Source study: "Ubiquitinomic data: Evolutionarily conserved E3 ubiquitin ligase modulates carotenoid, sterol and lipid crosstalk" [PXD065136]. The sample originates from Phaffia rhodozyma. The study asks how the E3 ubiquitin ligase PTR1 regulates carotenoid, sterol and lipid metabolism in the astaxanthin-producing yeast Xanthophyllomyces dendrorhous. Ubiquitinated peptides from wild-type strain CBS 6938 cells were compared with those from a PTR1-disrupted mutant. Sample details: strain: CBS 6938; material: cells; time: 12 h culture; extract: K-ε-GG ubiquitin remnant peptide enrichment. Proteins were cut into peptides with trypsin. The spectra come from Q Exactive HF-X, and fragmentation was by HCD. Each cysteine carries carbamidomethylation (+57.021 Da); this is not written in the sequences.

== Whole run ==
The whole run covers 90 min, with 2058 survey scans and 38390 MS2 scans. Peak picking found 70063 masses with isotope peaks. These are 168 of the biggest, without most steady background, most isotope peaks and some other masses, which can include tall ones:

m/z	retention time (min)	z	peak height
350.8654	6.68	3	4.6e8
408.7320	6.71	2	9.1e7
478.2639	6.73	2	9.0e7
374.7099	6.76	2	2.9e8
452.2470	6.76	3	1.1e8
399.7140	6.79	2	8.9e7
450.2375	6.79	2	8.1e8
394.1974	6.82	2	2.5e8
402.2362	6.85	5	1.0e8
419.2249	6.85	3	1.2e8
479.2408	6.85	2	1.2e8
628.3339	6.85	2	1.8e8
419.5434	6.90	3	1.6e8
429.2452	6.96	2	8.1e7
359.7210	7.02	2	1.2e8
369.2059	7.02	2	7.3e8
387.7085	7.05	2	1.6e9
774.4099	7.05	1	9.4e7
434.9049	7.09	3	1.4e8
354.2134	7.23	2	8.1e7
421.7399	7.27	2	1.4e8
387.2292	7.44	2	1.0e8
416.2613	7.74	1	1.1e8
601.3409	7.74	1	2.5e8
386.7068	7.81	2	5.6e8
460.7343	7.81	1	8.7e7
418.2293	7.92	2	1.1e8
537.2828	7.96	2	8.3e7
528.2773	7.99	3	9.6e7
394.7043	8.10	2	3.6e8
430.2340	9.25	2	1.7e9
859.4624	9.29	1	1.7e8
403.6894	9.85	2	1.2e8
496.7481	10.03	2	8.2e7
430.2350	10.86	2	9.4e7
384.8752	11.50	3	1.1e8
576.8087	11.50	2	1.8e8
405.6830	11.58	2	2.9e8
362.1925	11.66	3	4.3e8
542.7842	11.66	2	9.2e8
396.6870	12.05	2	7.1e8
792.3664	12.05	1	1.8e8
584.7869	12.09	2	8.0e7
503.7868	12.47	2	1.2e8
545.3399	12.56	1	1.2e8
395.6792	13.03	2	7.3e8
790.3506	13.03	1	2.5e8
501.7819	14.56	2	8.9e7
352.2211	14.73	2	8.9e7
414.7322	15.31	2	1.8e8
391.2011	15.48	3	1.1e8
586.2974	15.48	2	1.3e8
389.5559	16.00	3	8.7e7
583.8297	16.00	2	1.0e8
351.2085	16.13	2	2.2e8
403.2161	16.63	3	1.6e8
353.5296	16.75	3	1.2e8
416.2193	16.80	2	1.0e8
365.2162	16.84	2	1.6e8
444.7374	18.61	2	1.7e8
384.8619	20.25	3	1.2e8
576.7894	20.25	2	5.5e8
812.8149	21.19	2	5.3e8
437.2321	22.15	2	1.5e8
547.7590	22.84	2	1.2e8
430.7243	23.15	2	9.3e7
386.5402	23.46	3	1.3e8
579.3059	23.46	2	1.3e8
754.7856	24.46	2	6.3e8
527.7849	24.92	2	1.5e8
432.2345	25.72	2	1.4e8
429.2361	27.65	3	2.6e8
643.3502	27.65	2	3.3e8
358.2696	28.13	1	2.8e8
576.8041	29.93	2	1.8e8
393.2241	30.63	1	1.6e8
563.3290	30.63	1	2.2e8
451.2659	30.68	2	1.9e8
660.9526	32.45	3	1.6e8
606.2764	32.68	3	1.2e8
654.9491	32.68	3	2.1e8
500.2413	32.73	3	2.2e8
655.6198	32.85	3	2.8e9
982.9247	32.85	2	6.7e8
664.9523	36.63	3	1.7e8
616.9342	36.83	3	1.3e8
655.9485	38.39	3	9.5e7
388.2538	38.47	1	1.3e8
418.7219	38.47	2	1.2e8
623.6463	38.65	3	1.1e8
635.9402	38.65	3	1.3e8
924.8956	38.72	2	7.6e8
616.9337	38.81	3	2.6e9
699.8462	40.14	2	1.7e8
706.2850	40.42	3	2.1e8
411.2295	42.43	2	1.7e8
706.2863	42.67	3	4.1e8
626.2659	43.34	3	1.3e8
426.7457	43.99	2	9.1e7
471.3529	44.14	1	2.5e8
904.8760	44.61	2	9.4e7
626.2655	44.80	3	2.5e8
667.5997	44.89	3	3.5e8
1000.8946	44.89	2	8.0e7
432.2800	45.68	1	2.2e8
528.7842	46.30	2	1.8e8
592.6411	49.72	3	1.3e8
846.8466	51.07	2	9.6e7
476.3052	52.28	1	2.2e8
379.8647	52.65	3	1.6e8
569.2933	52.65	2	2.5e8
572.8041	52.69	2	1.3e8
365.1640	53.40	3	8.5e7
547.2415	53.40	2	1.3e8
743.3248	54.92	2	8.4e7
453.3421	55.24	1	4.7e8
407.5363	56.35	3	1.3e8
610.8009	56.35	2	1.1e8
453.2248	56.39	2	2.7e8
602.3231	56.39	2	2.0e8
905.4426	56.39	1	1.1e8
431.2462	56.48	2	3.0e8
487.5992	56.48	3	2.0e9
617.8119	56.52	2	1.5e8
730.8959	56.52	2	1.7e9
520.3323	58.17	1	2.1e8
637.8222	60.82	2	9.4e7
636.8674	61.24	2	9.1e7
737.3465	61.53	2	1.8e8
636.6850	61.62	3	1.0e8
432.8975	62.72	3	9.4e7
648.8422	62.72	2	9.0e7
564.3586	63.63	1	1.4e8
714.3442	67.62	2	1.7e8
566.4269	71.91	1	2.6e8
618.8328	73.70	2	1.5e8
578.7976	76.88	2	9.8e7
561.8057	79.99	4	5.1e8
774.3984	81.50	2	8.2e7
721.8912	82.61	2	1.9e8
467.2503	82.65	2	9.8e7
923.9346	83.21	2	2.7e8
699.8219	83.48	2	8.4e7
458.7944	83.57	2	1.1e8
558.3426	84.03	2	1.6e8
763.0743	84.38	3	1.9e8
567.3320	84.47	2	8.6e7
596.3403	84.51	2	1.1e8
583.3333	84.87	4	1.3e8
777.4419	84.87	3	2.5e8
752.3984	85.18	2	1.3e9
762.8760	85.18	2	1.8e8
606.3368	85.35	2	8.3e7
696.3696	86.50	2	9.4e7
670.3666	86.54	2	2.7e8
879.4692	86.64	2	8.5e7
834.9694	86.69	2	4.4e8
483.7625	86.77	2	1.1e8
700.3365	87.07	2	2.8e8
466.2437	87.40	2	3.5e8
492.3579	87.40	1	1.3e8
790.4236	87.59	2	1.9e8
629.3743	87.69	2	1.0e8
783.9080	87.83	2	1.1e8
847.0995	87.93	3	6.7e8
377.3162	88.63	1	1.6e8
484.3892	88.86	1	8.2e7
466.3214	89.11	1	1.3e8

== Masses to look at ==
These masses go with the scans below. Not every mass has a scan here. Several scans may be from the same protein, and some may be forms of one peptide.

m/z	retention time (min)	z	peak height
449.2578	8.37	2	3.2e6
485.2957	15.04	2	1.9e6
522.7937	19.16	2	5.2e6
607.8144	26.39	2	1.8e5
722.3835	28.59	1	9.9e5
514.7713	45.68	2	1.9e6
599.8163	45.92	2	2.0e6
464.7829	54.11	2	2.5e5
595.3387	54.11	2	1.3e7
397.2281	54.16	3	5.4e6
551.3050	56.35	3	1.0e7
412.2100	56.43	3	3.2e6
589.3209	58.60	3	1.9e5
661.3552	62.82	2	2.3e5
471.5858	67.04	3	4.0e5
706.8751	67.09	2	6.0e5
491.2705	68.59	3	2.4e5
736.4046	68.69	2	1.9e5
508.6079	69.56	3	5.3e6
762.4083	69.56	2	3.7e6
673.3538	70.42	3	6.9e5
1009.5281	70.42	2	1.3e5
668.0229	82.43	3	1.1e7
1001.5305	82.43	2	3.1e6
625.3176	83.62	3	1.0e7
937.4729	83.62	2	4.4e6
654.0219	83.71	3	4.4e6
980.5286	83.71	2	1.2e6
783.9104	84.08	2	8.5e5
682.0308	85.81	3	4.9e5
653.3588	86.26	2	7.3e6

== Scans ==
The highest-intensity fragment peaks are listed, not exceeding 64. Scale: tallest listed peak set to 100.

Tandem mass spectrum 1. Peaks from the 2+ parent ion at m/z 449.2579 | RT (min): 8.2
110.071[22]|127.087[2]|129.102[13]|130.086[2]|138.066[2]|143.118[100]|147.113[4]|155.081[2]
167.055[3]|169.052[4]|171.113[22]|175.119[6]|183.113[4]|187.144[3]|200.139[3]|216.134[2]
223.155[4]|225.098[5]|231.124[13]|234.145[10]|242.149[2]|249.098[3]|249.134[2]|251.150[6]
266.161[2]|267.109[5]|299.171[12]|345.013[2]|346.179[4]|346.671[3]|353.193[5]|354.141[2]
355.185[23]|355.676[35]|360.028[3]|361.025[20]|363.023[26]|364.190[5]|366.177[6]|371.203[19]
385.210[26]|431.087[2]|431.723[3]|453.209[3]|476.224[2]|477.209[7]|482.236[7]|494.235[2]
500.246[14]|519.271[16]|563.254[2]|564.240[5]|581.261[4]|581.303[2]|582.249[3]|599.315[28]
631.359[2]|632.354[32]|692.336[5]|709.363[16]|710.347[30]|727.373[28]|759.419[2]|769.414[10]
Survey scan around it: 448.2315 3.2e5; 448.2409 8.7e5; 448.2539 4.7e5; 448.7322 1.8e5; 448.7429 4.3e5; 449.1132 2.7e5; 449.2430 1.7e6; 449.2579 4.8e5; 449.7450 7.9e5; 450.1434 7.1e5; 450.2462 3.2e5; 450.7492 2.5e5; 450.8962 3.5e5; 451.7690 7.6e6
Proposed peptide: KHLACLR
Confidence: good, 95%
From: Alpha-1,3-glucosyltransferase (A0A0F7SYB2, Phaffia rhodozyma)
Peak identities: 175.119 is y1; 519.271 is y4; 632.354 is y5; 769.414 is y6; 385.210 is y6^2+; 266.161 is b2; 249.134 is b2-NH3; 353.193 is b6-H2O^2+; 110.071 is imm(H)
Probably co-isolated: GIQVEHSK [z=2] - 147.113 is y1; 171.113 is b2; 234.145 is y2; 299.171 is b3; 371.203 is y3; 500.246 is y4; 599.315 is y5; 727.373 is y6

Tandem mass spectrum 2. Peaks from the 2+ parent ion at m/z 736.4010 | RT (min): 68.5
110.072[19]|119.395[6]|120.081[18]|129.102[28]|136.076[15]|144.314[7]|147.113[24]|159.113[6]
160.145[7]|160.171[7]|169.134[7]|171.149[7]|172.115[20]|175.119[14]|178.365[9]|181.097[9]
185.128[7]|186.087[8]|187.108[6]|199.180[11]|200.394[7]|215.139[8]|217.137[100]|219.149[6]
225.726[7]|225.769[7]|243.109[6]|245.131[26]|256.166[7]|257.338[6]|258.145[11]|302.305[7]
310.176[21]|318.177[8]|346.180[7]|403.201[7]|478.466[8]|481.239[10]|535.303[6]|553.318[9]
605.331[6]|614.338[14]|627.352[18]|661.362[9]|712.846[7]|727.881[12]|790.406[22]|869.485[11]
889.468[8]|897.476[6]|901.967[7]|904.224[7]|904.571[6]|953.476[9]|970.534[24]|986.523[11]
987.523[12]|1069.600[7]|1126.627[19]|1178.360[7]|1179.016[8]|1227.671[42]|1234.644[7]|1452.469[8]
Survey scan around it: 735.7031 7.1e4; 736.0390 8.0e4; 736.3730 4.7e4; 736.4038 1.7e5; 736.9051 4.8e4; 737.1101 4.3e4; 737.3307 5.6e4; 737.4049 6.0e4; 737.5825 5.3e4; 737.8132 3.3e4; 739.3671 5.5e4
Proposed peptide: MITGVTK[+114.0429]GFLYK
Confidence: firm, 99%
From: Alpha-1,3-glucosyltransferase (A0A0F7SYB2, Phaffia rhodozyma)
Peak identities: 147.113 is y1; 310.176 is y2; 627.352 is y5; 869.485 is y6; 970.534 is y7; 1069.600 is y8; 535.303 is y8^2+; 1126.627 is y9; 1227.671 is y10; 614.338 is y10^2+; 245.131 is b2; 346.180 is b3; 403.201 is b4; 129.102 is y1-H2O; 605.331 is y10-H2O^2+; 217.137 is a2; 727.881 is precursor-NH3^2+; 215.139 is int IT; 258.145 is int TGV; 120.081 is imm(F); 136.076 is imm(Y)

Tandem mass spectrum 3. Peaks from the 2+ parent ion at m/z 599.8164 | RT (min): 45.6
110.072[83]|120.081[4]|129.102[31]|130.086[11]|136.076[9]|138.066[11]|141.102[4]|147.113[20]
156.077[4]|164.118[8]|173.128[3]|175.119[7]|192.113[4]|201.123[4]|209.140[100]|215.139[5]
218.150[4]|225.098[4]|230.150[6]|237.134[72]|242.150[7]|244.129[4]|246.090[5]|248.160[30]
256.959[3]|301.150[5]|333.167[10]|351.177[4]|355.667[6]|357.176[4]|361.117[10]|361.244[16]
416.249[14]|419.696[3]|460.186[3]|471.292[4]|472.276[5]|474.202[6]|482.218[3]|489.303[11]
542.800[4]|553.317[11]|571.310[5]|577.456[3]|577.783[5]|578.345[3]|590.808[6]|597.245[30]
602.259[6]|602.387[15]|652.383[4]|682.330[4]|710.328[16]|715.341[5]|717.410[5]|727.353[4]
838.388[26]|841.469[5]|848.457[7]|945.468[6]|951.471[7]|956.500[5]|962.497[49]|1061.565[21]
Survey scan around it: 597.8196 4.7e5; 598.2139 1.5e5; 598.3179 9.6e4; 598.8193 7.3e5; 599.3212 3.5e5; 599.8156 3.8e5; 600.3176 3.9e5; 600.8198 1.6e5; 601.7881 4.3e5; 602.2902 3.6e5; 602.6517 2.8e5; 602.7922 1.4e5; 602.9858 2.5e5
Proposed peptide: HVNMDIQLTK
Confidence: firm, 99%
From: Alpha-1,3-glucosyltransferase (A0A0F7SYB2, Phaffia rhodozyma)
Peak identities: 147.113 is y1; 248.160 is y2; 361.244 is y3; 489.303 is y4; 602.387 is y5; 717.410 is y6; 848.457 is y7; 962.497 is y8; 1061.565 is y9; 237.134 is b2; 351.177 is b3; 482.218 is b4; 597.245 is b5; 710.328 is b6; 355.667 is b6^2+; 838.388 is b7; 419.696 is b7^2+; 951.471 is b8; 129.102 is y1-H2O; 130.086 is y1-NH3; 230.150 is y2-H2O; 471.292 is y4-H2O; 472.276 is y4-NH3; 945.468 is y8-NH3; 333.167 is b3-H2O; 209.140 is a2; 682.330 is a6; 590.808 is precursor-H2O^2+; 215.139 is int LT; 242.150 is int IQ; 246.090 is int NM; 357.176 is int DIQ; 361.117 is int NMD; 460.186 is int VNMD; 474.202 is int NMDI; 110.072 is imm(H)

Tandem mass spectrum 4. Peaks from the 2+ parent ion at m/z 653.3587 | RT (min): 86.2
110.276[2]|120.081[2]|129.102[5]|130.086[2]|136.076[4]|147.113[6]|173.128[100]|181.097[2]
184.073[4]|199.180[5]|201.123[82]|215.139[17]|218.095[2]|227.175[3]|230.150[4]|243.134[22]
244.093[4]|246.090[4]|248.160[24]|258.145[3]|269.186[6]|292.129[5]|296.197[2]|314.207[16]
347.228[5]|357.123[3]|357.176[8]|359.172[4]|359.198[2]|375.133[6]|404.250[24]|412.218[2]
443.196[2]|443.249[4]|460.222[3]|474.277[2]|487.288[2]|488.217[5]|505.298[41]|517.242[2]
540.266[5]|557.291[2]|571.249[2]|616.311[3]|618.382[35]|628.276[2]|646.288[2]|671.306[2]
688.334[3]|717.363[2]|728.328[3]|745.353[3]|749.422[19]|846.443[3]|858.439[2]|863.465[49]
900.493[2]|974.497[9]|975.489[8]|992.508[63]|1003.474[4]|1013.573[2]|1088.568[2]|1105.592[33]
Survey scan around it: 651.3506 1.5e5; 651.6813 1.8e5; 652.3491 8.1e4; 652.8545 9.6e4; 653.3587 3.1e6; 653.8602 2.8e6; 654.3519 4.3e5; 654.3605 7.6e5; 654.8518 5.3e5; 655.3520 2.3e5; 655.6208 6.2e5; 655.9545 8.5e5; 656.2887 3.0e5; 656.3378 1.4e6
Proposed peptide: SLIENMITGVTK
Confidence: firm, 99%
From: Alpha-1,3-glucosyltransferase (A0A0F7SYB2, Phaffia rhodozyma)
Peak identities: 147.113 is y1; 248.160 is y2; 347.228 is y3; 404.250 is y4; 505.298 is y5; 618.382 is y6; 749.422 is y7; 863.465 is y8; 992.508 is y9; 1105.592 is y10; 201.123 is b2; 314.207 is b3; 443.249 is b4; 557.291 is b5; 688.334 is b6; 129.102 is y1-H2O; 130.086 is y1-NH3; 230.150 is y2-H2O; 487.288 is y5-H2O; 846.443 is y8-NH3; 974.497 is y9-H2O; 975.489 is y9-NH3; 1088.568 is y10-NH3; 296.197 is b3-H2O; 540.266 is b5-NH3; 671.306 is b6-NH3; 173.128 is a2; 199.180 is int LI-CO; 215.139 is int IT; 218.095 is int NM-CO; 227.175 is int LI; 243.134 is int IE; 244.093 is int EN; 246.090 is int NM; 258.145 is int TGV; 357.123 is int ENM-H2O; 357.176 is int IEN; 359.172 is int NMI; 375.133 is int ENM; 460.222 is int NMIT; 488.217 is int IENM

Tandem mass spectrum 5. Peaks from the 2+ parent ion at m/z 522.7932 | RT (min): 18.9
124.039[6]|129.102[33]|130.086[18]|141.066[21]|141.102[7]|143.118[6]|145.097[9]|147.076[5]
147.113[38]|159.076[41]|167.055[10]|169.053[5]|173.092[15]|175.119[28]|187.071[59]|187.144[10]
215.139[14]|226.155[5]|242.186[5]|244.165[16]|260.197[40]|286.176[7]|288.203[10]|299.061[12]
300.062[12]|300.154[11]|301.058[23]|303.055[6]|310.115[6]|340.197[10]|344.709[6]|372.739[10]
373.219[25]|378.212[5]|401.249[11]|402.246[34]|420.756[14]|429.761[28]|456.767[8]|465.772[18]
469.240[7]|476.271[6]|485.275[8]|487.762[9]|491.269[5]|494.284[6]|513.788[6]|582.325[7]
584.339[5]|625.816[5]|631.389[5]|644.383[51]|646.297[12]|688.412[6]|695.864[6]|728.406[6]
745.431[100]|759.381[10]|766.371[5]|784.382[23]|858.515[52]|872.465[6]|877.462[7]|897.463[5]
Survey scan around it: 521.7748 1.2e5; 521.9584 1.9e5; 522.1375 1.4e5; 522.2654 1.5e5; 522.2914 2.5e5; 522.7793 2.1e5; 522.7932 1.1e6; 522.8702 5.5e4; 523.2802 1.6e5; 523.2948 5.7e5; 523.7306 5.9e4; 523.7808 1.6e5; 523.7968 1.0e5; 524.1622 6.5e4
Proposed peptide: GELTK[+114.0429]NIR
Confidence: firm, 99%
From: Alpha-1,3-glucosyltransferase (A0A0F7SYB2, Phaffia rhodozyma)
Peak identities: 175.119 is y1; 288.203 is y2; 402.246 is y3; 644.383 is y4; 745.431 is y5; 373.219 is y5^2+; 858.515 is y6; 429.761 is y6^2+; 494.284 is y7^2+; 187.071 is b2; 300.154 is b3; 728.406 is y5-NH3; 420.756 is y6-H2O^2+; 485.275 is y7-H2O^2+; 159.076 is a2; 513.788 is precursor-H2O^2+; 187.144 is int LT-CO; 215.139 is int LT

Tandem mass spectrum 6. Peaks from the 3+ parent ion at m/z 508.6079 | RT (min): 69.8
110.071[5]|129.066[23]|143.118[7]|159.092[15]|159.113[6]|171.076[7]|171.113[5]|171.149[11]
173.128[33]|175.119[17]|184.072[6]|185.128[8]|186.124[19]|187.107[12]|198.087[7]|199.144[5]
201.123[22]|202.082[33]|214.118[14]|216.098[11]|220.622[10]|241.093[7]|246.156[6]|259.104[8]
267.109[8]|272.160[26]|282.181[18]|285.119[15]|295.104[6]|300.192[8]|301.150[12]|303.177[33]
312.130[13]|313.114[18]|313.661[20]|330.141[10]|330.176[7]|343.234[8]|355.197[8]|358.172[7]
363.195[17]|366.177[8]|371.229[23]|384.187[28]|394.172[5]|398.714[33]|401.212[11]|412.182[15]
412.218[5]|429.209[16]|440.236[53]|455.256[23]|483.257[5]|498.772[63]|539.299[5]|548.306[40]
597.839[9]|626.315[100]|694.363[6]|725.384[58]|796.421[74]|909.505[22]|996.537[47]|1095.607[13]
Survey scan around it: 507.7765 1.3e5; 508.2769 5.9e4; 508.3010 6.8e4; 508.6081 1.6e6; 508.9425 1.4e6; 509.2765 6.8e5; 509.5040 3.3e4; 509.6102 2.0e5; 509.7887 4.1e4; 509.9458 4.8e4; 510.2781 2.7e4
Proposed peptide: AGSNVVSLAVWHGAR
Confidence: firm, 99%
From: Alpha-1,3-glucosyltransferase (A0A0F7SYB2, Phaffia rhodozyma)
Peak identities: 175.119 is y1; 246.156 is y2; 303.177 is y3; 440.236 is y4; 220.622 is y4^2+; 626.315 is y5; 313.661 is y5^2+; 725.384 is y6; 363.195 is y6^2+; 796.421 is y7; 398.714 is y7^2+; 909.505 is y8; 455.256 is y8^2+; 996.537 is y9; 498.772 is y9^2+; 1095.607 is y10; 548.306 is y10^2+; 597.839 is y11^2+; 129.066 is b2; 216.098 is b3; 330.141 is b4; 429.209 is b5; 539.299 is y10-H2O^2+; 198.087 is b3-H2O; 312.130 is b4-H2O; 313.114 is b4-NH3; 412.182 is b5-NH3; 401.212 is a5; 143.118 is int AV-CO; 159.113 is int VS-CO; 171.113 is int AV; 171.149 is int VV-CO; 173.128 is int SL-CO; 184.072 is int SN-H2O; 185.128 is int LA; 186.124 is int NV-CO; 187.107 is int VS; 199.144 is int VV; 201.123 is int SL; 202.082 is int SN; 214.118 is int NV; 241.093 is int GSN-H2O; 259.104 is int GSN; 272.160 is int SLA; 282.181 is int VSL-H2O; 300.192 is int VSL; 301.150 is int SNV; 358.172 is int GSNV; 371.229 is int VSLA; 110.071 is imm(H); 159.092 is imm(W)

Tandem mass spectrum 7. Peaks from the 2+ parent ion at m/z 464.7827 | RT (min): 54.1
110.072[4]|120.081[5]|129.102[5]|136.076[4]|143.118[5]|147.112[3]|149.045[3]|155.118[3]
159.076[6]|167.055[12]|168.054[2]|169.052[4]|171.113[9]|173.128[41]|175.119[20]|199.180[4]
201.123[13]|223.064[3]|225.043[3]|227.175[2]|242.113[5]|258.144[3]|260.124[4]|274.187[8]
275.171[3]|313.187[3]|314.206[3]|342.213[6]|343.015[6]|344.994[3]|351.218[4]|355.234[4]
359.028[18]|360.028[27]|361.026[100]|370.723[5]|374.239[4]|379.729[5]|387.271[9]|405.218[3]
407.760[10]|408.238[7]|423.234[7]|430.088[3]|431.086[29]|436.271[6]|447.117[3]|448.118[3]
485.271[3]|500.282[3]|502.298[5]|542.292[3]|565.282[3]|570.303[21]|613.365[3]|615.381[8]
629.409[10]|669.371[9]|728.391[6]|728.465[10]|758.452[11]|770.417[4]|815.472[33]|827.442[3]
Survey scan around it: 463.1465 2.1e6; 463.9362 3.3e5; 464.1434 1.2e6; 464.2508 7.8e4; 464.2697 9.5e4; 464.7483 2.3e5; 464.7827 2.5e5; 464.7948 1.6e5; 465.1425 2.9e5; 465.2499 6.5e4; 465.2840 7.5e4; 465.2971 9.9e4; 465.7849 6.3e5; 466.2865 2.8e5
Proposed peptide: LGEK[+114.0429]IVR
Confidence: firm, 99%
From: Alpha-1,3-glucosyltransferase (A0A0F7SYB2, Phaffia rhodozyma)
Peak identities: 175.119 is y1; 274.187 is y2; 387.271 is y3; 629.409 is y4; 758.452 is y5; 379.729 is y5^2+; 815.472 is y6; 408.238 is y6^2+; 171.113 is b2; 542.292 is b4; 370.723 is y5-H2O^2+; 143.118 is a2; 485.271 is int EK[+114.0429]I

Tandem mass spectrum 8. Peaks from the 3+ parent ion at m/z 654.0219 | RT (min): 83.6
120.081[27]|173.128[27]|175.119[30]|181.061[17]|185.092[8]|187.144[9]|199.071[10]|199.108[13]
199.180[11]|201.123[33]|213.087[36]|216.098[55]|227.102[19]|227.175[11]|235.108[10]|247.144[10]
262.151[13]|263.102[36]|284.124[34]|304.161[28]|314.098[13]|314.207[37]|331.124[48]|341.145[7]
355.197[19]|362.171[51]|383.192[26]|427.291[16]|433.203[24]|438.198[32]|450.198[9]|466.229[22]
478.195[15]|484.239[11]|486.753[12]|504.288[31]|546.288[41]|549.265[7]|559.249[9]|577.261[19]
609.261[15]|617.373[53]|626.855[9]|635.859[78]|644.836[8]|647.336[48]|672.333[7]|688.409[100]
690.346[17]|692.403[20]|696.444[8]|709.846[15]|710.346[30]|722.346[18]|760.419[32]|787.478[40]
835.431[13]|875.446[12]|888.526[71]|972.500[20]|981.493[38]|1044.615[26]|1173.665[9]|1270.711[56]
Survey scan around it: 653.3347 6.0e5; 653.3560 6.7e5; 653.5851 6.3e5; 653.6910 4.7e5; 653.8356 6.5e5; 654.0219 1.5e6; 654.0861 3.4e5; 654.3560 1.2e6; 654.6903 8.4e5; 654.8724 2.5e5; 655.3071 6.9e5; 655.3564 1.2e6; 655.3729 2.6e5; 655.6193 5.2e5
Proposed peptide: SQDFVIPEGVTVAIK[+114.0429]SR
Confidence: firm, 99%
From: Alpha-1,3-glucosyltransferase (A0A0F7SYB2, Phaffia rhodozyma)
Peak identities: 175.119 is y1; 262.151 is y2; 504.288 is y3; 617.373 is y4; 688.409 is y5; 787.478 is y6; 888.526 is y7; 1044.615 is y9; 1173.665 is y10; 1270.711 is y11; 635.859 is y11^2+; 692.403 is y12^2+; 216.098 is b2; 331.124 is b3; 478.195 is b4; 577.261 is b5; 690.346 is b6; 626.855 is y11-H2O^2+; 199.071 is b2-NH3; 314.098 is b3-NH3; 559.249 is b5-H2O; 672.333 is b6-H2O; 450.198 is a4; 549.265 is a5; 173.128 is int VT-CO; 199.108 is int PE-CO; 201.123 is int VT; 227.102 is int PE; 235.108 is int DF-CO; 247.144 is int FV; 263.102 is int DF; 284.124 is int PEG; 362.171 is int DFV; 383.192 is int PEGV; 484.239 is int PEGVT; 120.081 is imm(F)

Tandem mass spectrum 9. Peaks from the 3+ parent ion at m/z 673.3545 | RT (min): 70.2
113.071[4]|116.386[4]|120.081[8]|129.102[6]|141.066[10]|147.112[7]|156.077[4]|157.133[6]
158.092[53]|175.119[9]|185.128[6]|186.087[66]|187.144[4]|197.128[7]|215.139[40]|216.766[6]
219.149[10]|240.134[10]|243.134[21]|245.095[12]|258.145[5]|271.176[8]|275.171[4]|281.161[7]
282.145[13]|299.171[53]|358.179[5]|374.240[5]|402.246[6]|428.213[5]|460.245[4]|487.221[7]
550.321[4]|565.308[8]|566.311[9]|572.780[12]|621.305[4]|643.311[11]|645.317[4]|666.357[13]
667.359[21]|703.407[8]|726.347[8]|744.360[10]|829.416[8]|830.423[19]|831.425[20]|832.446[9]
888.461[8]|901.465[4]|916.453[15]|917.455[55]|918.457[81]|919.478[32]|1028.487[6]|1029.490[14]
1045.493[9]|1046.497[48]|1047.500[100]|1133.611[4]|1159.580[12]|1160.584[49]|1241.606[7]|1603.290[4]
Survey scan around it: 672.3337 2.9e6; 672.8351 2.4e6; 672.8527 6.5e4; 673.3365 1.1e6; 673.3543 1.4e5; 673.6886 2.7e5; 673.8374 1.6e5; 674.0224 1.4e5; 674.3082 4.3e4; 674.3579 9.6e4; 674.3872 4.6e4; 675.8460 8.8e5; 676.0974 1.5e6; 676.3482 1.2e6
Proposed peptide: EIPM[+15.9949]LEGVTISESK[+114.0429]VQK
Confidence: firm, 99%
From: Alpha-1,3-glucosyltransferase (A0A0F7SYB2, Phaffia rhodozyma)
Peak identities: 147.112 is y1; 275.171 is y2; 374.240 is y3; 703.407 is y5; 832.446 is y6; 919.478 is y7; 460.245 is y7^2+; 1133.611 is y9; 888.461 is y15^2+; 243.134 is b2; 487.221 is b4; 129.102 is y1-H2O; 258.145 is y2-NH3; 901.465 is y7-H2O; 831.425 is y14-NH3^2+; 215.139 is a2
Probably co-isolated: NALESYTYNLR [z=2] - 175.119 is y1; 186.087 is b2; 299.171 is b3; 402.246 is y3; 428.213 is b4; 565.308 is y4; 666.357 is y5; 829.416 is y6; 916.453 is y7; 1045.493 is y8

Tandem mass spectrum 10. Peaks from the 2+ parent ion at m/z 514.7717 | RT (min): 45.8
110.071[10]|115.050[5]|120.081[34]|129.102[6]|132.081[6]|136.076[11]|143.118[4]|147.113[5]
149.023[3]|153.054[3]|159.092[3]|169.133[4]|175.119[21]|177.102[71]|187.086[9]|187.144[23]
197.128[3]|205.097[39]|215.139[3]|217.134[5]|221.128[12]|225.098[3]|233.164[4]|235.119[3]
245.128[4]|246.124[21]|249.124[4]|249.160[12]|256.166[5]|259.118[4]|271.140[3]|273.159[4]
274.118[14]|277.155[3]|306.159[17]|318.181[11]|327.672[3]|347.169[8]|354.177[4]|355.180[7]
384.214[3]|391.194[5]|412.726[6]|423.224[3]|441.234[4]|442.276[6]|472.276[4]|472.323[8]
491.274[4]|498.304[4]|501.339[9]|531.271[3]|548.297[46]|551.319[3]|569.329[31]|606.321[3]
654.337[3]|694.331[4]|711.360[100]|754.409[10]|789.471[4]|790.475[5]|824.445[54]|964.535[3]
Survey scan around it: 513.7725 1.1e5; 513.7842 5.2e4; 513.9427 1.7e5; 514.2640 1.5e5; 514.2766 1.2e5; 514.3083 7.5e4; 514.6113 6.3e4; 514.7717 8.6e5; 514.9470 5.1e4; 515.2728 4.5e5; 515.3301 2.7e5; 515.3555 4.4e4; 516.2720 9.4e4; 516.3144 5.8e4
Proposed peptide: GFLYK[+114.0429]MR
Confidence: firm, 99%
From: Alpha-1,3-glucosyltransferase (A0A0F7SYB2, Phaffia rhodozyma)
Peak identities: 175.119 is y1; 306.159 is y2; 548.297 is y3; 711.360 is y4; 824.445 is y5; 412.726 is y5^2+; 205.097 is b2; 318.181 is b3; 531.271 is y3-NH3; 694.331 is y4-NH3; 187.086 is b2-H2O; 177.102 is a2; 249.160 is int LY-CO; 277.155 is int LY; 120.081 is imm(F); 136.076 is imm(Y)

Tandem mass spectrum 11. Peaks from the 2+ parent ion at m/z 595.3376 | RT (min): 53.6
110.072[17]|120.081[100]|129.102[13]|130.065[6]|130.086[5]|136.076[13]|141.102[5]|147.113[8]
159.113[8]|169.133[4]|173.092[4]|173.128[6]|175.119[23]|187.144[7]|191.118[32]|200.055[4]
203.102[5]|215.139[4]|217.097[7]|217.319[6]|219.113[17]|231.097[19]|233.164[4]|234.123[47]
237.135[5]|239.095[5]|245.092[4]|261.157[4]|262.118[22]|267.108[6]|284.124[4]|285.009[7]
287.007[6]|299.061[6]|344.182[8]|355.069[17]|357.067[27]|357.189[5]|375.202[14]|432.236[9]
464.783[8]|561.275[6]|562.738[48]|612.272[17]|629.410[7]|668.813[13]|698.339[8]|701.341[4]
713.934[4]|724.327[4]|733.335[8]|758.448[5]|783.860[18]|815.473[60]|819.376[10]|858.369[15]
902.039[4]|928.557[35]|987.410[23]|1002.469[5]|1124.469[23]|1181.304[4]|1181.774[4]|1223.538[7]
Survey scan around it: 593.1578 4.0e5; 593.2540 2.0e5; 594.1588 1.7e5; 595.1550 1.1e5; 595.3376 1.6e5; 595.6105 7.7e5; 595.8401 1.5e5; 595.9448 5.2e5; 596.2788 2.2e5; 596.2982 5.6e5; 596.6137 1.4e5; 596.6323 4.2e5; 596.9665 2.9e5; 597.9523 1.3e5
Against scan 7, this peptide measures about 261.11 Da heavier. The two peak together, so the shorter may have broken off the longer in the ion source. The peaks in common include scan 7's y1, y4, y5 and y6.
Proposed peptide: NFLGEK[+114.0429]IVR
Confidence: firm, 99%
From: Alpha-1,3-glucosyltransferase (A0A0F7SYB2, Phaffia rhodozyma)
Peak identities: 175.119 is y1; 629.410 is y4; 758.448 is y5; 815.473 is y6; 928.557 is y7; 464.783 is y7^2+; 262.118 is b2; 375.202 is b3; 245.092 is b2-NH3; 357.189 is b3-H2O; 234.123 is a2; 120.081 is imm(F)
Probably co-isolated: FATEIVHECHEAWR [z=3] - 219.113 is b2; 432.236 is y3; 561.275 is y4; 698.339 is y5; 858.369 is y6; 987.410 is y7; 1124.469 is y8; 1223.538 is y9

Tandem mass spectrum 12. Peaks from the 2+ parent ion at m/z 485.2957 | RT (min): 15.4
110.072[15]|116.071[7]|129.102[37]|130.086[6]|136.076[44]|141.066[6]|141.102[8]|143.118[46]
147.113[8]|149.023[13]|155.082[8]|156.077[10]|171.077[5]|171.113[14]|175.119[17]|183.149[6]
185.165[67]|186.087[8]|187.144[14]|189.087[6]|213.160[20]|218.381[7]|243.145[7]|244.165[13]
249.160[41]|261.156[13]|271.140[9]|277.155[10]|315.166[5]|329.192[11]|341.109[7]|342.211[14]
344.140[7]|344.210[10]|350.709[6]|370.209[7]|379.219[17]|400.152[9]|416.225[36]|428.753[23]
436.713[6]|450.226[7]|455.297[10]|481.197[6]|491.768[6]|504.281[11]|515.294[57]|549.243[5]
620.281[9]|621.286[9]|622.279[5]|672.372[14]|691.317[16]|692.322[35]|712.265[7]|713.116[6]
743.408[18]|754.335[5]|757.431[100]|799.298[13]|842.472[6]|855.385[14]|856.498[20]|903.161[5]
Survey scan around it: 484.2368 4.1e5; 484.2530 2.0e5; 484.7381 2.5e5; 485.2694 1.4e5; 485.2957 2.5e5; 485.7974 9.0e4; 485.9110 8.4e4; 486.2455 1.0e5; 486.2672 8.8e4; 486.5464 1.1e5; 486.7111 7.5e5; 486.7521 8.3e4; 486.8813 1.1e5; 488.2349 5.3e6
Proposed peptide: IVK[+114.0429]VSGPR
Confidence: firm, 99%
From: Alpha-1,3-glucosyltransferase (A0A0F7SYB2, Phaffia rhodozyma)
Peak identities: 175.119 is y1; 329.192 is y3; 416.225 is y4; 515.294 is y5; 757.431 is y6; 379.219 is y6^2+; 856.498 is y7; 428.753 is y7^2+; 213.160 is b2; 455.297 is b3; 185.165 is a2
Probably co-isolated: IYAACGAGGK [z=2] - 147.113 is y1; 261.156 is y3; 277.155 is b2; 549.243 is y6; 620.281 is y7; 691.317 is y8

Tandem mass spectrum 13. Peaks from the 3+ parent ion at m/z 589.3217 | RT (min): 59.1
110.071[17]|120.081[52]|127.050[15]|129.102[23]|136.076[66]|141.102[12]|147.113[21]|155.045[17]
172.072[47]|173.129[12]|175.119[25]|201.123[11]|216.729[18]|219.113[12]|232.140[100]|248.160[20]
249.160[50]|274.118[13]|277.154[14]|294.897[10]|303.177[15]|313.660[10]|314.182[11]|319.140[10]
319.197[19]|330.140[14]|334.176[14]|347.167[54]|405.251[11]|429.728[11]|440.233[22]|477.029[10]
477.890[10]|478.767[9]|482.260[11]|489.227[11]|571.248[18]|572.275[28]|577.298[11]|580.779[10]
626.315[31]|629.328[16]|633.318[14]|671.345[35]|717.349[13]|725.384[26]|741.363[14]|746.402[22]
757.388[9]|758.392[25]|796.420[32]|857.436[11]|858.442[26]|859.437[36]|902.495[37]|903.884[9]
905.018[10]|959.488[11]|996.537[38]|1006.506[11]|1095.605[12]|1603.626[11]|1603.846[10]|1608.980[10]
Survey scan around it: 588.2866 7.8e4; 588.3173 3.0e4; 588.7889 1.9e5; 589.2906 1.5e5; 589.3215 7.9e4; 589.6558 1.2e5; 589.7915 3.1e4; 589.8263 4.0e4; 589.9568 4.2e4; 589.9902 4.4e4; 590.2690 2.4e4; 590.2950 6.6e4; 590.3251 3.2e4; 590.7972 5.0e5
Compared with scan 6, this peptide measures about 242.14 Da heavier. Shared peaks include scan 6's y3, y4, y5, y5^2+, y6, y7, y9 and y10. Shifted by that mass: that scan's b4 to 572.275 (b5 here), b5 to 671.345 (b6 here).
Proposed peptide: K[+114.0429]AGSNVVSLAVWHGAR
Confidence: firm, 99%
From: Alpha-1,3-glucosyltransferase (A0A0F7SYB2, Phaffia rhodozyma)
Peak identities: 175.119 is y1; 303.177 is y3; 440.233 is y4; 626.315 is y5; 313.660 is y5^2+; 725.384 is y6; 796.420 is y7; 996.537 is y9; 1095.605 is y10; 314.182 is b2; 572.275 is b5; 671.345 is b6; 330.140 is int AGSN; 110.071 is imm(H)
Probably co-isolated: GNFTQFYATK [z=2] - 147.113 is y1; 172.072 is b2; 248.160 is y2; 319.140 is b3; 319.197 is y3; 482.260 is y4; 629.328 is y5; 757.388 is y6

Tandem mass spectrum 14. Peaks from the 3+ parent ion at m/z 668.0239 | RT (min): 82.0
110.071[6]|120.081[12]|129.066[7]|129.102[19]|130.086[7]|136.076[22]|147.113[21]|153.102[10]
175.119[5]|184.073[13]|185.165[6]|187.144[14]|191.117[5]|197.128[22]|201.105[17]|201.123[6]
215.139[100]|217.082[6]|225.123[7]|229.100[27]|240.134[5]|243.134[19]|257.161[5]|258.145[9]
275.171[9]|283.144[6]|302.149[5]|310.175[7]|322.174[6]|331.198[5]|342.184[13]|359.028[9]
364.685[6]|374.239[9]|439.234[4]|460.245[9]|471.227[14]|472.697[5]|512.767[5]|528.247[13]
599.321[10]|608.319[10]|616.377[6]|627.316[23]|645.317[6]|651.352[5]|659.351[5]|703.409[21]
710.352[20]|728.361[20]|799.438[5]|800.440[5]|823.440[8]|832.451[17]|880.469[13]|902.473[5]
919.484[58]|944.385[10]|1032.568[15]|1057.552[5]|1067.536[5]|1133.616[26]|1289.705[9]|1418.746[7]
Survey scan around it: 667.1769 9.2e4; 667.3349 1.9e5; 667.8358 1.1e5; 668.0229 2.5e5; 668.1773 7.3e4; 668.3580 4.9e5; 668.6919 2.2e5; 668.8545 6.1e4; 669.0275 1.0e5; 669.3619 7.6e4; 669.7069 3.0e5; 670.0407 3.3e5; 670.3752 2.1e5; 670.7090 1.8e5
Against scan 9, this peptide measures about 15.99 Da lighter. Shared peaks include that scan's y1, y2, y3, y5, y6, y7, y7^2+ and y9. Moved by the same mass, divided by the ion's charge: scan 9's b4 to 471.227, y15^2+ to 880.469.
Proposed peptide: EIPMLEGVTISESK[+114.0429]VQK
Confidence: firm, 99%
From: Alpha-1,3-glucosyltransferase (A0A0F7SYB2, Phaffia rhodozyma)
Peak identities: 147.113 is y1; 275.171 is y2; 374.239 is y3; 616.377 is y4; 703.409 is y5; 832.451 is y6; 919.484 is y7; 460.245 is y7^2+; 1032.568 is y8; 1133.616 is y9; 1289.705 is y11; 1418.746 is y12; 880.469 is y15^2+; 243.134 is b2; 471.227 is b4; 129.102 is y1-H2O; 130.086 is y1-NH3; 257.161 is y2-H2O; 258.145 is y2-NH3; 225.123 is b2-H2O; 322.174 is b3-H2O; 215.139 is a2; 201.105 is int PM-CO; 201.123 is int VT; 217.082 is int SE; 229.100 is int PM; 342.184 is int IPM; 528.247 is int PMLEG; 627.316 is int PMLEGV

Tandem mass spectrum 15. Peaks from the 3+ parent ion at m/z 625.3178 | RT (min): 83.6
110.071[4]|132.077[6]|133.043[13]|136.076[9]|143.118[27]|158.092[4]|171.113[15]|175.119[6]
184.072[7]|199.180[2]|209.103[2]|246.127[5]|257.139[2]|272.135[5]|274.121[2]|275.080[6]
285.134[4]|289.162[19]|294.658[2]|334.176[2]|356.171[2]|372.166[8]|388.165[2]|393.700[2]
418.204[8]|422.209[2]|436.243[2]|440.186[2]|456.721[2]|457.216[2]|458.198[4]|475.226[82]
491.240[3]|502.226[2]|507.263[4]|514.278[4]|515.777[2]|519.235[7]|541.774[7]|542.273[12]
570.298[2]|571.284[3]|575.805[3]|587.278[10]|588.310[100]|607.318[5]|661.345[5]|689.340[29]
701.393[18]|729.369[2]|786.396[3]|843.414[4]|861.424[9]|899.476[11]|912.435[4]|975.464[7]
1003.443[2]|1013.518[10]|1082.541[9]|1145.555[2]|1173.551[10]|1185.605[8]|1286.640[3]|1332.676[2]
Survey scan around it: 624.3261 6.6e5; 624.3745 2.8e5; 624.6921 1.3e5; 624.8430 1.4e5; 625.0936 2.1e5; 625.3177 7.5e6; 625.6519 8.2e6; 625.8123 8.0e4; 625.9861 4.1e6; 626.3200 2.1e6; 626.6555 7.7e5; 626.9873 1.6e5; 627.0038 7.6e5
Proposed peptide: AVYAHFPINCIIGEGGR
Confidence: firm, 99%
From: Alpha-1,3-glucosyltransferase (A0A0F7SYB2, Phaffia rhodozyma)
Peak identities: 175.119 is y1; 289.162 is y3; 418.204 is y4; 475.226 is y5; 588.310 is y6; 294.658 is y6^2+; 701.393 is y7; 861.424 is y8; 975.464 is y9; 1185.605 is y11; 1332.676 is y12; 171.113 is b2; 334.176 is b3; 542.273 is b5; 689.340 is b6; 786.396 is b7; 393.700 is b7^2+; 899.476 is b8; 1013.518 is b9; 507.263 is b9^2+; 1173.551 is b10; 587.278 is b10^2+; 1286.640 is b11; 158.092 is y1-NH3; 272.135 is y3-NH3; 457.216 is y5-H2O; 458.198 is y5-NH3; 570.298 is y6-H2O; 571.284 is y6-NH3; 843.414 is y8-H2O; 422.209 is y8-H2O^2+; 143.118 is a2; 514.278 is a5; 661.345 is a6; 1145.555 is a10; 209.103 is int AH; 246.127 is int CI-CO; 257.139 is int HF-CO; 274.121 is int CI; 275.080 is int NC; 285.134 is int HF; 356.171 is int AHF; 372.166 is int YAH; 388.165 is int INC; 519.235 is int YAHF; 110.071 is imm(H); 133.043 is imm(C(cam)); 136.076 is imm(Y)

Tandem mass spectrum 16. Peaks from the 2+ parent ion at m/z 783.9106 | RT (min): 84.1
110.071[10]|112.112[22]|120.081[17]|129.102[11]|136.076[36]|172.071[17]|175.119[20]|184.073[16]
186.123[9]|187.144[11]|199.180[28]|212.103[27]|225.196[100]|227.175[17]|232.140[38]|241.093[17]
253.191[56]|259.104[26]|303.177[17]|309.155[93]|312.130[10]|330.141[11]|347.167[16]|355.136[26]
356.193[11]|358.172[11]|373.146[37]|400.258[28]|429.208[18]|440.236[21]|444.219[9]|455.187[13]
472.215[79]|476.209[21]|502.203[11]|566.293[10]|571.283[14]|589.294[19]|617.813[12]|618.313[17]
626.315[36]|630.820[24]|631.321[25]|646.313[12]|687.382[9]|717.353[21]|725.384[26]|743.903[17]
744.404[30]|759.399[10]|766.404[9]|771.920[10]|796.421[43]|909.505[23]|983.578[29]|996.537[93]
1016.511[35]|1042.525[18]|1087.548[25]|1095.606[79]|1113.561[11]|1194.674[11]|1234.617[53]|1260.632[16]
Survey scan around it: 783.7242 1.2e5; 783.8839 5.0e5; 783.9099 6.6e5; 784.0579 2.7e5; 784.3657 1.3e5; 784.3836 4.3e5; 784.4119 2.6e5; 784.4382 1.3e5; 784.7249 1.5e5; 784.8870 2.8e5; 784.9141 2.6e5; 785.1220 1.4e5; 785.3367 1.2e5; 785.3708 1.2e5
Relative to scan 6, this peptide measures about 43.00 Da heavier. Shared peaks include scan 6's y3, y4, y5, y6, y7, y8, y9 and y10. Moved by the same mass: scan 6's b2 to 172.071, b3 to 259.104, b4 to 373.146, b5 to 472.215.
Proposed peptide: [+43.0058]-AGSNVVSLAVWHGAR
Confidence: good, 85%
Close rivals: anything else (speculative, 15%)
From: Alpha-1,3-glucosyltransferase (A0A0F7SYB2, Phaffia rhodozyma)
Peak identities: 175.119 is y1; 303.177 is y3; 440.236 is y4; 626.315 is y5; 725.384 is y6; 796.421 is y7; 909.505 is y8; 996.537 is y9; 1095.606 is y10; 1194.674 is y11; 172.071 is b2; 259.104 is b3; 373.146 is b4; 472.215 is b5; 571.283 is b6; 241.093 is b3-H2O; 355.136 is b4-H2O; 455.187 is b5-NH3; 444.219 is a5; 358.172 is int GSNV; 110.071 is imm(H)

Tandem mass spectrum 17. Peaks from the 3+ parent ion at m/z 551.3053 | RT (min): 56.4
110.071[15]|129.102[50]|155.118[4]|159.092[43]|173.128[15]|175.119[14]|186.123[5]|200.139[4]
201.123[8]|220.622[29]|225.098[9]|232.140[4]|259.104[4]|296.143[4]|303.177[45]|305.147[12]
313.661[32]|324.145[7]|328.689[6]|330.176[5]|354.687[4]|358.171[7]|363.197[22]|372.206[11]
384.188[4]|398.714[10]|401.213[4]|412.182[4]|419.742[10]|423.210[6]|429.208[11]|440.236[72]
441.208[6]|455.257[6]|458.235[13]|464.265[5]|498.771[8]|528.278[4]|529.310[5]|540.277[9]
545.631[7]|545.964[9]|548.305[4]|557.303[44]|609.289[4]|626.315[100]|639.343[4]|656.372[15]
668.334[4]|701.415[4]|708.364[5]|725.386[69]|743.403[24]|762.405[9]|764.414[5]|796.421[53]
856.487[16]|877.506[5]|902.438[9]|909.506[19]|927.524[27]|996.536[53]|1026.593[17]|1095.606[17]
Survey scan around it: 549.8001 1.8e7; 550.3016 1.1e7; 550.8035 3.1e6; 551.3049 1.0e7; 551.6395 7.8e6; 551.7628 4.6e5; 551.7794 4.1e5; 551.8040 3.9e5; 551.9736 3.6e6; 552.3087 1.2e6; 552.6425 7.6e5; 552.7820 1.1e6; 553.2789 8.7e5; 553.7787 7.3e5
Compared with scan 13, the neutral mass is about 114.05 Da lighter. Recurring here: that scan's y3, y4, y5, y5^2+, y6, y7, y9 and y10. Moved by the same mass: that scan's b2 to 200.139, b5 to 458.235, b6 to 557.303.
Proposed peptide: KAGSNVVSLAVWHGAR
Confidence: firm, 99%
From: Alpha-1,3-glucosyltransferase (A0A0F7SYB2, Phaffia rhodozyma)
Peak identities: 175.119 is y1; 303.177 is y3; 440.236 is y4; 220.622 is y4^2+; 626.315 is y5; 313.661 is y5^2+; 725.386 is y6; 363.197 is y6^2+; 796.421 is y7; 398.714 is y7^2+; 909.506 is y8; 455.257 is y8^2+; 996.536 is y9; 498.771 is y9^2+; 1095.606 is y10; 548.305 is y10^2+; 762.405 is y15^2+; 200.139 is b2; 458.235 is b5; 557.303 is b6; 656.372 is b7; 328.689 is b7^2+; 743.403 is b8; 372.206 is b8^2+; 856.487 is b9; 927.524 is b10; 464.265 is b10^2+; 1026.593 is b11; 423.210 is y4-NH3; 609.289 is y5-NH3; 305.147 is y5-NH3^2+; 708.364 is y6-NH3; 441.208 is b5-NH3; 540.277 is b6-NH3; 639.343 is b7-NH3; 419.742 is b9-H2O^2+; 529.310 is a6; 545.631 is precursor-NH3^3+; 173.128 is int SL-CO; 201.123 is int SL; 259.104 is int GSN; 324.145 is int WH; 358.171 is int GSNV; 110.071 is imm(H); 159.092 is imm(W); 545.964 is precursor-NH3^3+ isotope

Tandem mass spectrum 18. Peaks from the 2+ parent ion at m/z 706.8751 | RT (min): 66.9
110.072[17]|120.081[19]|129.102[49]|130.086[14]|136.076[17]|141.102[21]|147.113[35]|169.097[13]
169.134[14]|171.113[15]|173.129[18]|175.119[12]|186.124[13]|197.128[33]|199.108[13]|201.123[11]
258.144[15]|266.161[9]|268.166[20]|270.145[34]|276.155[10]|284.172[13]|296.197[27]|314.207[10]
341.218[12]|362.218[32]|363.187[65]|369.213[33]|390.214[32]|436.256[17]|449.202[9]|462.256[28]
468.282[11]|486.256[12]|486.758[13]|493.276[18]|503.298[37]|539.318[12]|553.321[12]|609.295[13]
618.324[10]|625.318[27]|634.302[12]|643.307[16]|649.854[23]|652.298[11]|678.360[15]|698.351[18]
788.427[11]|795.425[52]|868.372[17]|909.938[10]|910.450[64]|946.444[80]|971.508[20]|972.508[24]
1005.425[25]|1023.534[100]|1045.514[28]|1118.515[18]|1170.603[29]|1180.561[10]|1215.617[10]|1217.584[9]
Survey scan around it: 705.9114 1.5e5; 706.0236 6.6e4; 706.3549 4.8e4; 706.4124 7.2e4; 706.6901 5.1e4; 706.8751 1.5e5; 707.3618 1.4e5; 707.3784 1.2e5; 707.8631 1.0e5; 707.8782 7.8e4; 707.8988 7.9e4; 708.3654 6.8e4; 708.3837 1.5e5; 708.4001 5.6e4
Proposed peptide: K[+114.0429]FLDGLYVSEK
Confidence: firm, 99%
From: Alpha-1,3-glucosyltransferase (A0A0F7SYB2, Phaffia rhodozyma)
Peak identities: 147.113 is y1; 276.155 is y2; 363.187 is y3; 462.256 is y4; 625.318 is y5; 795.425 is y7; 910.450 is y8; 1023.534 is y9; 1170.603 is y10; 390.214 is b2; 503.298 is b3; 618.324 is b4; 788.427 is b6; 129.102 is y1-H2O; 130.086 is y1-NH3; 258.144 is y2-H2O; 362.218 is a2; 171.113 is int GL; 449.202 is int DGLY; 120.081 is imm(F); 136.076 is imm(Y)

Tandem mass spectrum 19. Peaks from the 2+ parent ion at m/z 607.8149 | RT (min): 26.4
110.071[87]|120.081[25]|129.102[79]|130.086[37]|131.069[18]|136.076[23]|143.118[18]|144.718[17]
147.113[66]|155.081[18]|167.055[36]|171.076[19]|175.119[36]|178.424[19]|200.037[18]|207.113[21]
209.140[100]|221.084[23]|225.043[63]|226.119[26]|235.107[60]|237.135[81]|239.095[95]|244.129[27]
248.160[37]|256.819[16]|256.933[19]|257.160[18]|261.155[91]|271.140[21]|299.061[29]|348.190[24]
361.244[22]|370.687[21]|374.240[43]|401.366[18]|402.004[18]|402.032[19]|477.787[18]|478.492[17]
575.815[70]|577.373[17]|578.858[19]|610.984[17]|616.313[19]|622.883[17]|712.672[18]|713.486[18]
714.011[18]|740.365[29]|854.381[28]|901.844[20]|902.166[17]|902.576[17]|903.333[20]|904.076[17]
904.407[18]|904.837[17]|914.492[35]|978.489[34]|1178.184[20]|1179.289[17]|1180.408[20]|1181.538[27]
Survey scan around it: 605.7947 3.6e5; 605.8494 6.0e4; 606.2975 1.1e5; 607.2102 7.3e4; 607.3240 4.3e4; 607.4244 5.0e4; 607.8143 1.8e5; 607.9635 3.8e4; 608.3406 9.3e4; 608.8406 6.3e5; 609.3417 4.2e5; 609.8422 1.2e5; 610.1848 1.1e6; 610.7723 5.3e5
Relative to scan 3, the neutral mass is about 16.00 Da heavier. Recurring here: scan 3's b2, y1, y2 and y3. Moved by the same mass: that scan's b7 to 854.381, y8 to 978.489.
Proposed peptide: HVNM[+15.9949]DIQLTK
Confidence: good, 90%
From: Alpha-1,3-glucosyltransferase (A0A0F7SYB2, Phaffia rhodozyma)
Peak identities: 147.113 is y1; 248.160 is y2; 361.244 is y3; 978.489 is y8; 237.135 is b2; 854.381 is b7; 129.102 is y1-H2O; 130.086 is y1-NH3; 914.492 is y8-CH4SO; 209.140 is a2; 575.815 is precursor-CH4SO^2+; 110.071 is imm(H)

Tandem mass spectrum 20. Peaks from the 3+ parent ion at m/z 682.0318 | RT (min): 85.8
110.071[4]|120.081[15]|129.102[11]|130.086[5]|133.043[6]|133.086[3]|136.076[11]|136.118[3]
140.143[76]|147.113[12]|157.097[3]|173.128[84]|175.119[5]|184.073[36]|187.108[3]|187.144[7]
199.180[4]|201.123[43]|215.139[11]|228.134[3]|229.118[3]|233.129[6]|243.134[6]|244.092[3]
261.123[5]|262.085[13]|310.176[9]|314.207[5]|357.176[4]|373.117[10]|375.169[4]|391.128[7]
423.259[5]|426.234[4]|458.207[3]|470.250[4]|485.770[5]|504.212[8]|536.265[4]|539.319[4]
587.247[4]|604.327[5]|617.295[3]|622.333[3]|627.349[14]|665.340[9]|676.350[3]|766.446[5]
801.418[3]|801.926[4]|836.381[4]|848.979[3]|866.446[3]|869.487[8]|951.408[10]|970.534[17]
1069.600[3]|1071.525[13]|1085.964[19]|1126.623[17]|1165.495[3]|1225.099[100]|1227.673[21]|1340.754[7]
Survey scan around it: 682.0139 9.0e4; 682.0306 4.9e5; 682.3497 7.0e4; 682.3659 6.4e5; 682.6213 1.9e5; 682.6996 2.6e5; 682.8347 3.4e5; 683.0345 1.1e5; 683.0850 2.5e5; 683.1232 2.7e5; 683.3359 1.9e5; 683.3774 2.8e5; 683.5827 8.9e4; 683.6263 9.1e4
Against scan 2, the neutral mass is about 572.29 Da heavier. The peaks in common include scan 2's y1, y2, y5, y6, y7, y8, y9 and y10.
Proposed peptide: SLIENM[+15.9949]ITGVTK[+114.0429]GFLYK
Confidence: firm, 99%
From: Alpha-1,3-glucosyltransferase (A0A0F7SYB2, Phaffia rhodozyma)
Peak identities: 147.113 is y1; 310.176 is y2; 423.259 is y3; 627.349 is y5; 869.487 is y6; 970.534 is y7; 485.770 is y7^2+; 1069.600 is y8; 1126.623 is y9; 1227.673 is y10; 1340.754 is y11; 801.418 is y13^2+; 201.123 is b2; 314.207 is b3; 129.102 is y1-H2O; 130.086 is y1-NH3; 173.128 is a2; 676.350 is precursor-NH3^3+; 357.176 is int IEN; 373.117 is int ENM[+15.9949]-H2O; 375.169 is int NM[+15.9949]I; 391.128 is int ENM[+15.9949]; 504.212 is int IENM[+15.9949]; 120.081 is imm(F); 136.076 is imm(Y); 801.926 is y13^2+ isotope

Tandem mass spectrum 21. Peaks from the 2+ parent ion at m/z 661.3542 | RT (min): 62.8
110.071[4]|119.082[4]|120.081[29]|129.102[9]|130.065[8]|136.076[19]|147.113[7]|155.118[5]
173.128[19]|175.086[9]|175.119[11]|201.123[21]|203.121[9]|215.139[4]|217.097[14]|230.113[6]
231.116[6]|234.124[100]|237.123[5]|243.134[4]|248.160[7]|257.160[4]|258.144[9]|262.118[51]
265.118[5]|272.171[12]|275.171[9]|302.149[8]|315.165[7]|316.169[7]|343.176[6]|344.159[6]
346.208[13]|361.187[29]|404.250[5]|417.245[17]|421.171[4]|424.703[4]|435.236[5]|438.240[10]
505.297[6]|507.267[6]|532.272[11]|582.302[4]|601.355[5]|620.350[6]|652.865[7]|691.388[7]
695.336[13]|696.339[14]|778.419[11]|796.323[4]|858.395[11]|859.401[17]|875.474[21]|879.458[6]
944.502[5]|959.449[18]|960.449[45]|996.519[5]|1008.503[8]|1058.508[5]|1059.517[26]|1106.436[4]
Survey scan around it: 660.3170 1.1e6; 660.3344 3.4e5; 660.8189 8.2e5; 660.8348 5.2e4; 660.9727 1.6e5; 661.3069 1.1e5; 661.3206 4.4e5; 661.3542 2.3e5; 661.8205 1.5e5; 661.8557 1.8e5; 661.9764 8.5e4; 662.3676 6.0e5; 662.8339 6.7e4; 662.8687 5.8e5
Against scan 4, this peptide measures about 15.99 Da heavier. Shared peaks include scan 4's b2, y1, y2, y4 and y5. Moved by the same mass: scan 4's y8 to 879.458, y9 to 1008.503.
Proposed peptide: SLIENM[+15.9949]ITGVTK
Confidence: good, 90%
From: Alpha-1,3-glucosyltransferase (A0A0F7SYB2, Phaffia rhodozyma)
Peak identities: 147.113 is y1; 248.160 is y2; 404.250 is y4; 505.297 is y5; 879.458 is y8; 1008.503 is y9; 201.123 is b2; 129.102 is y1-H2O; 601.355 is y6-NH3; 944.502 is y9-CH4SO; 173.128 is a2
Probably co-isolated: NFVTYYDAAQK [z=2] - 262.118 is b2; 275.171 is y2; 346.208 is y3; 361.187 is b3; 417.245 is y4; 532.272 is y5; 695.336 is y6; 858.395 is y7; 959.449 is y8; 1058.508 is y9

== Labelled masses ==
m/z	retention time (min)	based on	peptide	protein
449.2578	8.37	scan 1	KHLACLR	Alpha-1,3-glucosyltransferase (A0A0F7SYB2)
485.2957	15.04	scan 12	IVK[+114.0429]VSGPR	Alpha-1,3-glucosyltransferase (A0A0F7SYB2)
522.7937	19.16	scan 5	GELTK[+114.0429]NIR	Alpha-1,3-glucosyltransferase (A0A0F7SYB2)
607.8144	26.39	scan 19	HVNM[+15.9949]DIQLTK	Alpha-1,3-glucosyltransferase (A0A0F7SYB2)
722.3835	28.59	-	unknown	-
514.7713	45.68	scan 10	GFLYK[+114.0429]MR	Alpha-1,3-glucosyltransferase (A0A0F7SYB2)
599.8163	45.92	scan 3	HVNMDIQLTK	Alpha-1,3-glucosyltransferase (A0A0F7SYB2)
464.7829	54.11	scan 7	LGEK[+114.0429]IVR	Alpha-1,3-glucosyltransferase (A0A0F7SYB2)
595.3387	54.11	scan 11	NFLGEK[+114.0429]IVR	Alpha-1,3-glucosyltransferase (A0A0F7SYB2)
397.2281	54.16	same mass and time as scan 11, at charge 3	NFLGEK[+114.0429]IVR	Alpha-1,3-glucosyltransferase (A0A0F7SYB2)
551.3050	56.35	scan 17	KAGSNVVSLAVWHGAR	Alpha-1,3-glucosyltransferase (A0A0F7SYB2)
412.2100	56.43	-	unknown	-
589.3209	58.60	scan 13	K[+114.0429]AGSNVVSLAVWHGAR	Alpha-1,3-glucosyltransferase (A0A0F7SYB2)
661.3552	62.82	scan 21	SLIENM[+15.9949]ITGVTK	Alpha-1,3-glucosyltransferase (A0A0F7SYB2)
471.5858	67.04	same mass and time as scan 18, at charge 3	K[+114.0429]FLDGLYVSEK	Alpha-1,3-glucosyltransferase (A0A0F7SYB2)
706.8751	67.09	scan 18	K[+114.0429]FLDGLYVSEK	Alpha-1,3-glucosyltransferase (A0A0F7SYB2)
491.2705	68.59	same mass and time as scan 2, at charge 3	MITGVTK[+114.0429]GFLYK	Alpha-1,3-glucosyltransferase (A0A0F7SYB2)
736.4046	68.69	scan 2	MITGVTK[+114.0429]GFLYK	Alpha-1,3-glucosyltransferase (A0A0F7SYB2)
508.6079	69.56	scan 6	AGSNVVSLAVWHGAR	Alpha-1,3-glucosyltransferase (A0A0F7SYB2)
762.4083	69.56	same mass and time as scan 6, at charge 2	AGSNVVSLAVWHGAR	Alpha-1,3-glucosyltransferase (A0A0F7SYB2)
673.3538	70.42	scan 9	EIPM[+15.9949]LEGVTISESK[+114.0429]VQK	Alpha-1,3-glucosyltransferase (A0A0F7SYB2)
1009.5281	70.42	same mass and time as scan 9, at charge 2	EIPM[+15.9949]LEGVTISESK[+114.0429]VQK	Alpha-1,3-glucosyltransferase (A0A0F7SYB2)
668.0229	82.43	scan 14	EIPMLEGVTISESK[+114.0429]VQK	Alpha-1,3-glucosyltransferase (A0A0F7SYB2)
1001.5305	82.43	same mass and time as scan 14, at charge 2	EIPMLEGVTISESK[+114.0429]VQK	Alpha-1,3-glucosyltransferase (A0A0F7SYB2)
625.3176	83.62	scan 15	AVYAHFPINCIIGEGGR	Alpha-1,3-glucosyltransferase (A0A0F7SYB2)
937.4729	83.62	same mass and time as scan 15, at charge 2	AVYAHFPINCIIGEGGR	Alpha-1,3-glucosyltransferase (A0A0F7SYB2)
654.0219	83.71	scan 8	SQDFVIPEGVTVAIK[+114.0429]SR	Alpha-1,3-glucosyltransferase (A0A0F7SYB2)
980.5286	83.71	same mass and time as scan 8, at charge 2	SQDFVIPEGVTVAIK[+114.0429]SR	Alpha-1,3-glucosyltransferase (A0A0F7SYB2)
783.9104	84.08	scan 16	[+43.0058]-AGSNVVSLAVWHGAR	Alpha-1,3-glucosyltransferase (A0A0F7SYB2)
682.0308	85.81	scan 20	SLIENM[+15.9949]ITGVTK[+114.0429]GFLYK	Alpha-1,3-glucosyltransferase (A0A0F7SYB2)
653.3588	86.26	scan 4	SLIENMITGVTK	Alpha-1,3-glucosyltransferase (A0A0F7SYB2)

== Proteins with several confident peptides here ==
- Scans 1, 2, 3, 4, 5, 6, 7, 8, 9, 10, 11, 12, 13, 14, 15, 16, 17, 18, 19, 20 and 21: 16 peptides of Alpha-1,3-glucosyltransferase (A0A0F7SYB2, Phaffia rhodozyma). These scans cover residues 625-690, 694-729, 735-760 and 793-803 of its 810 residues.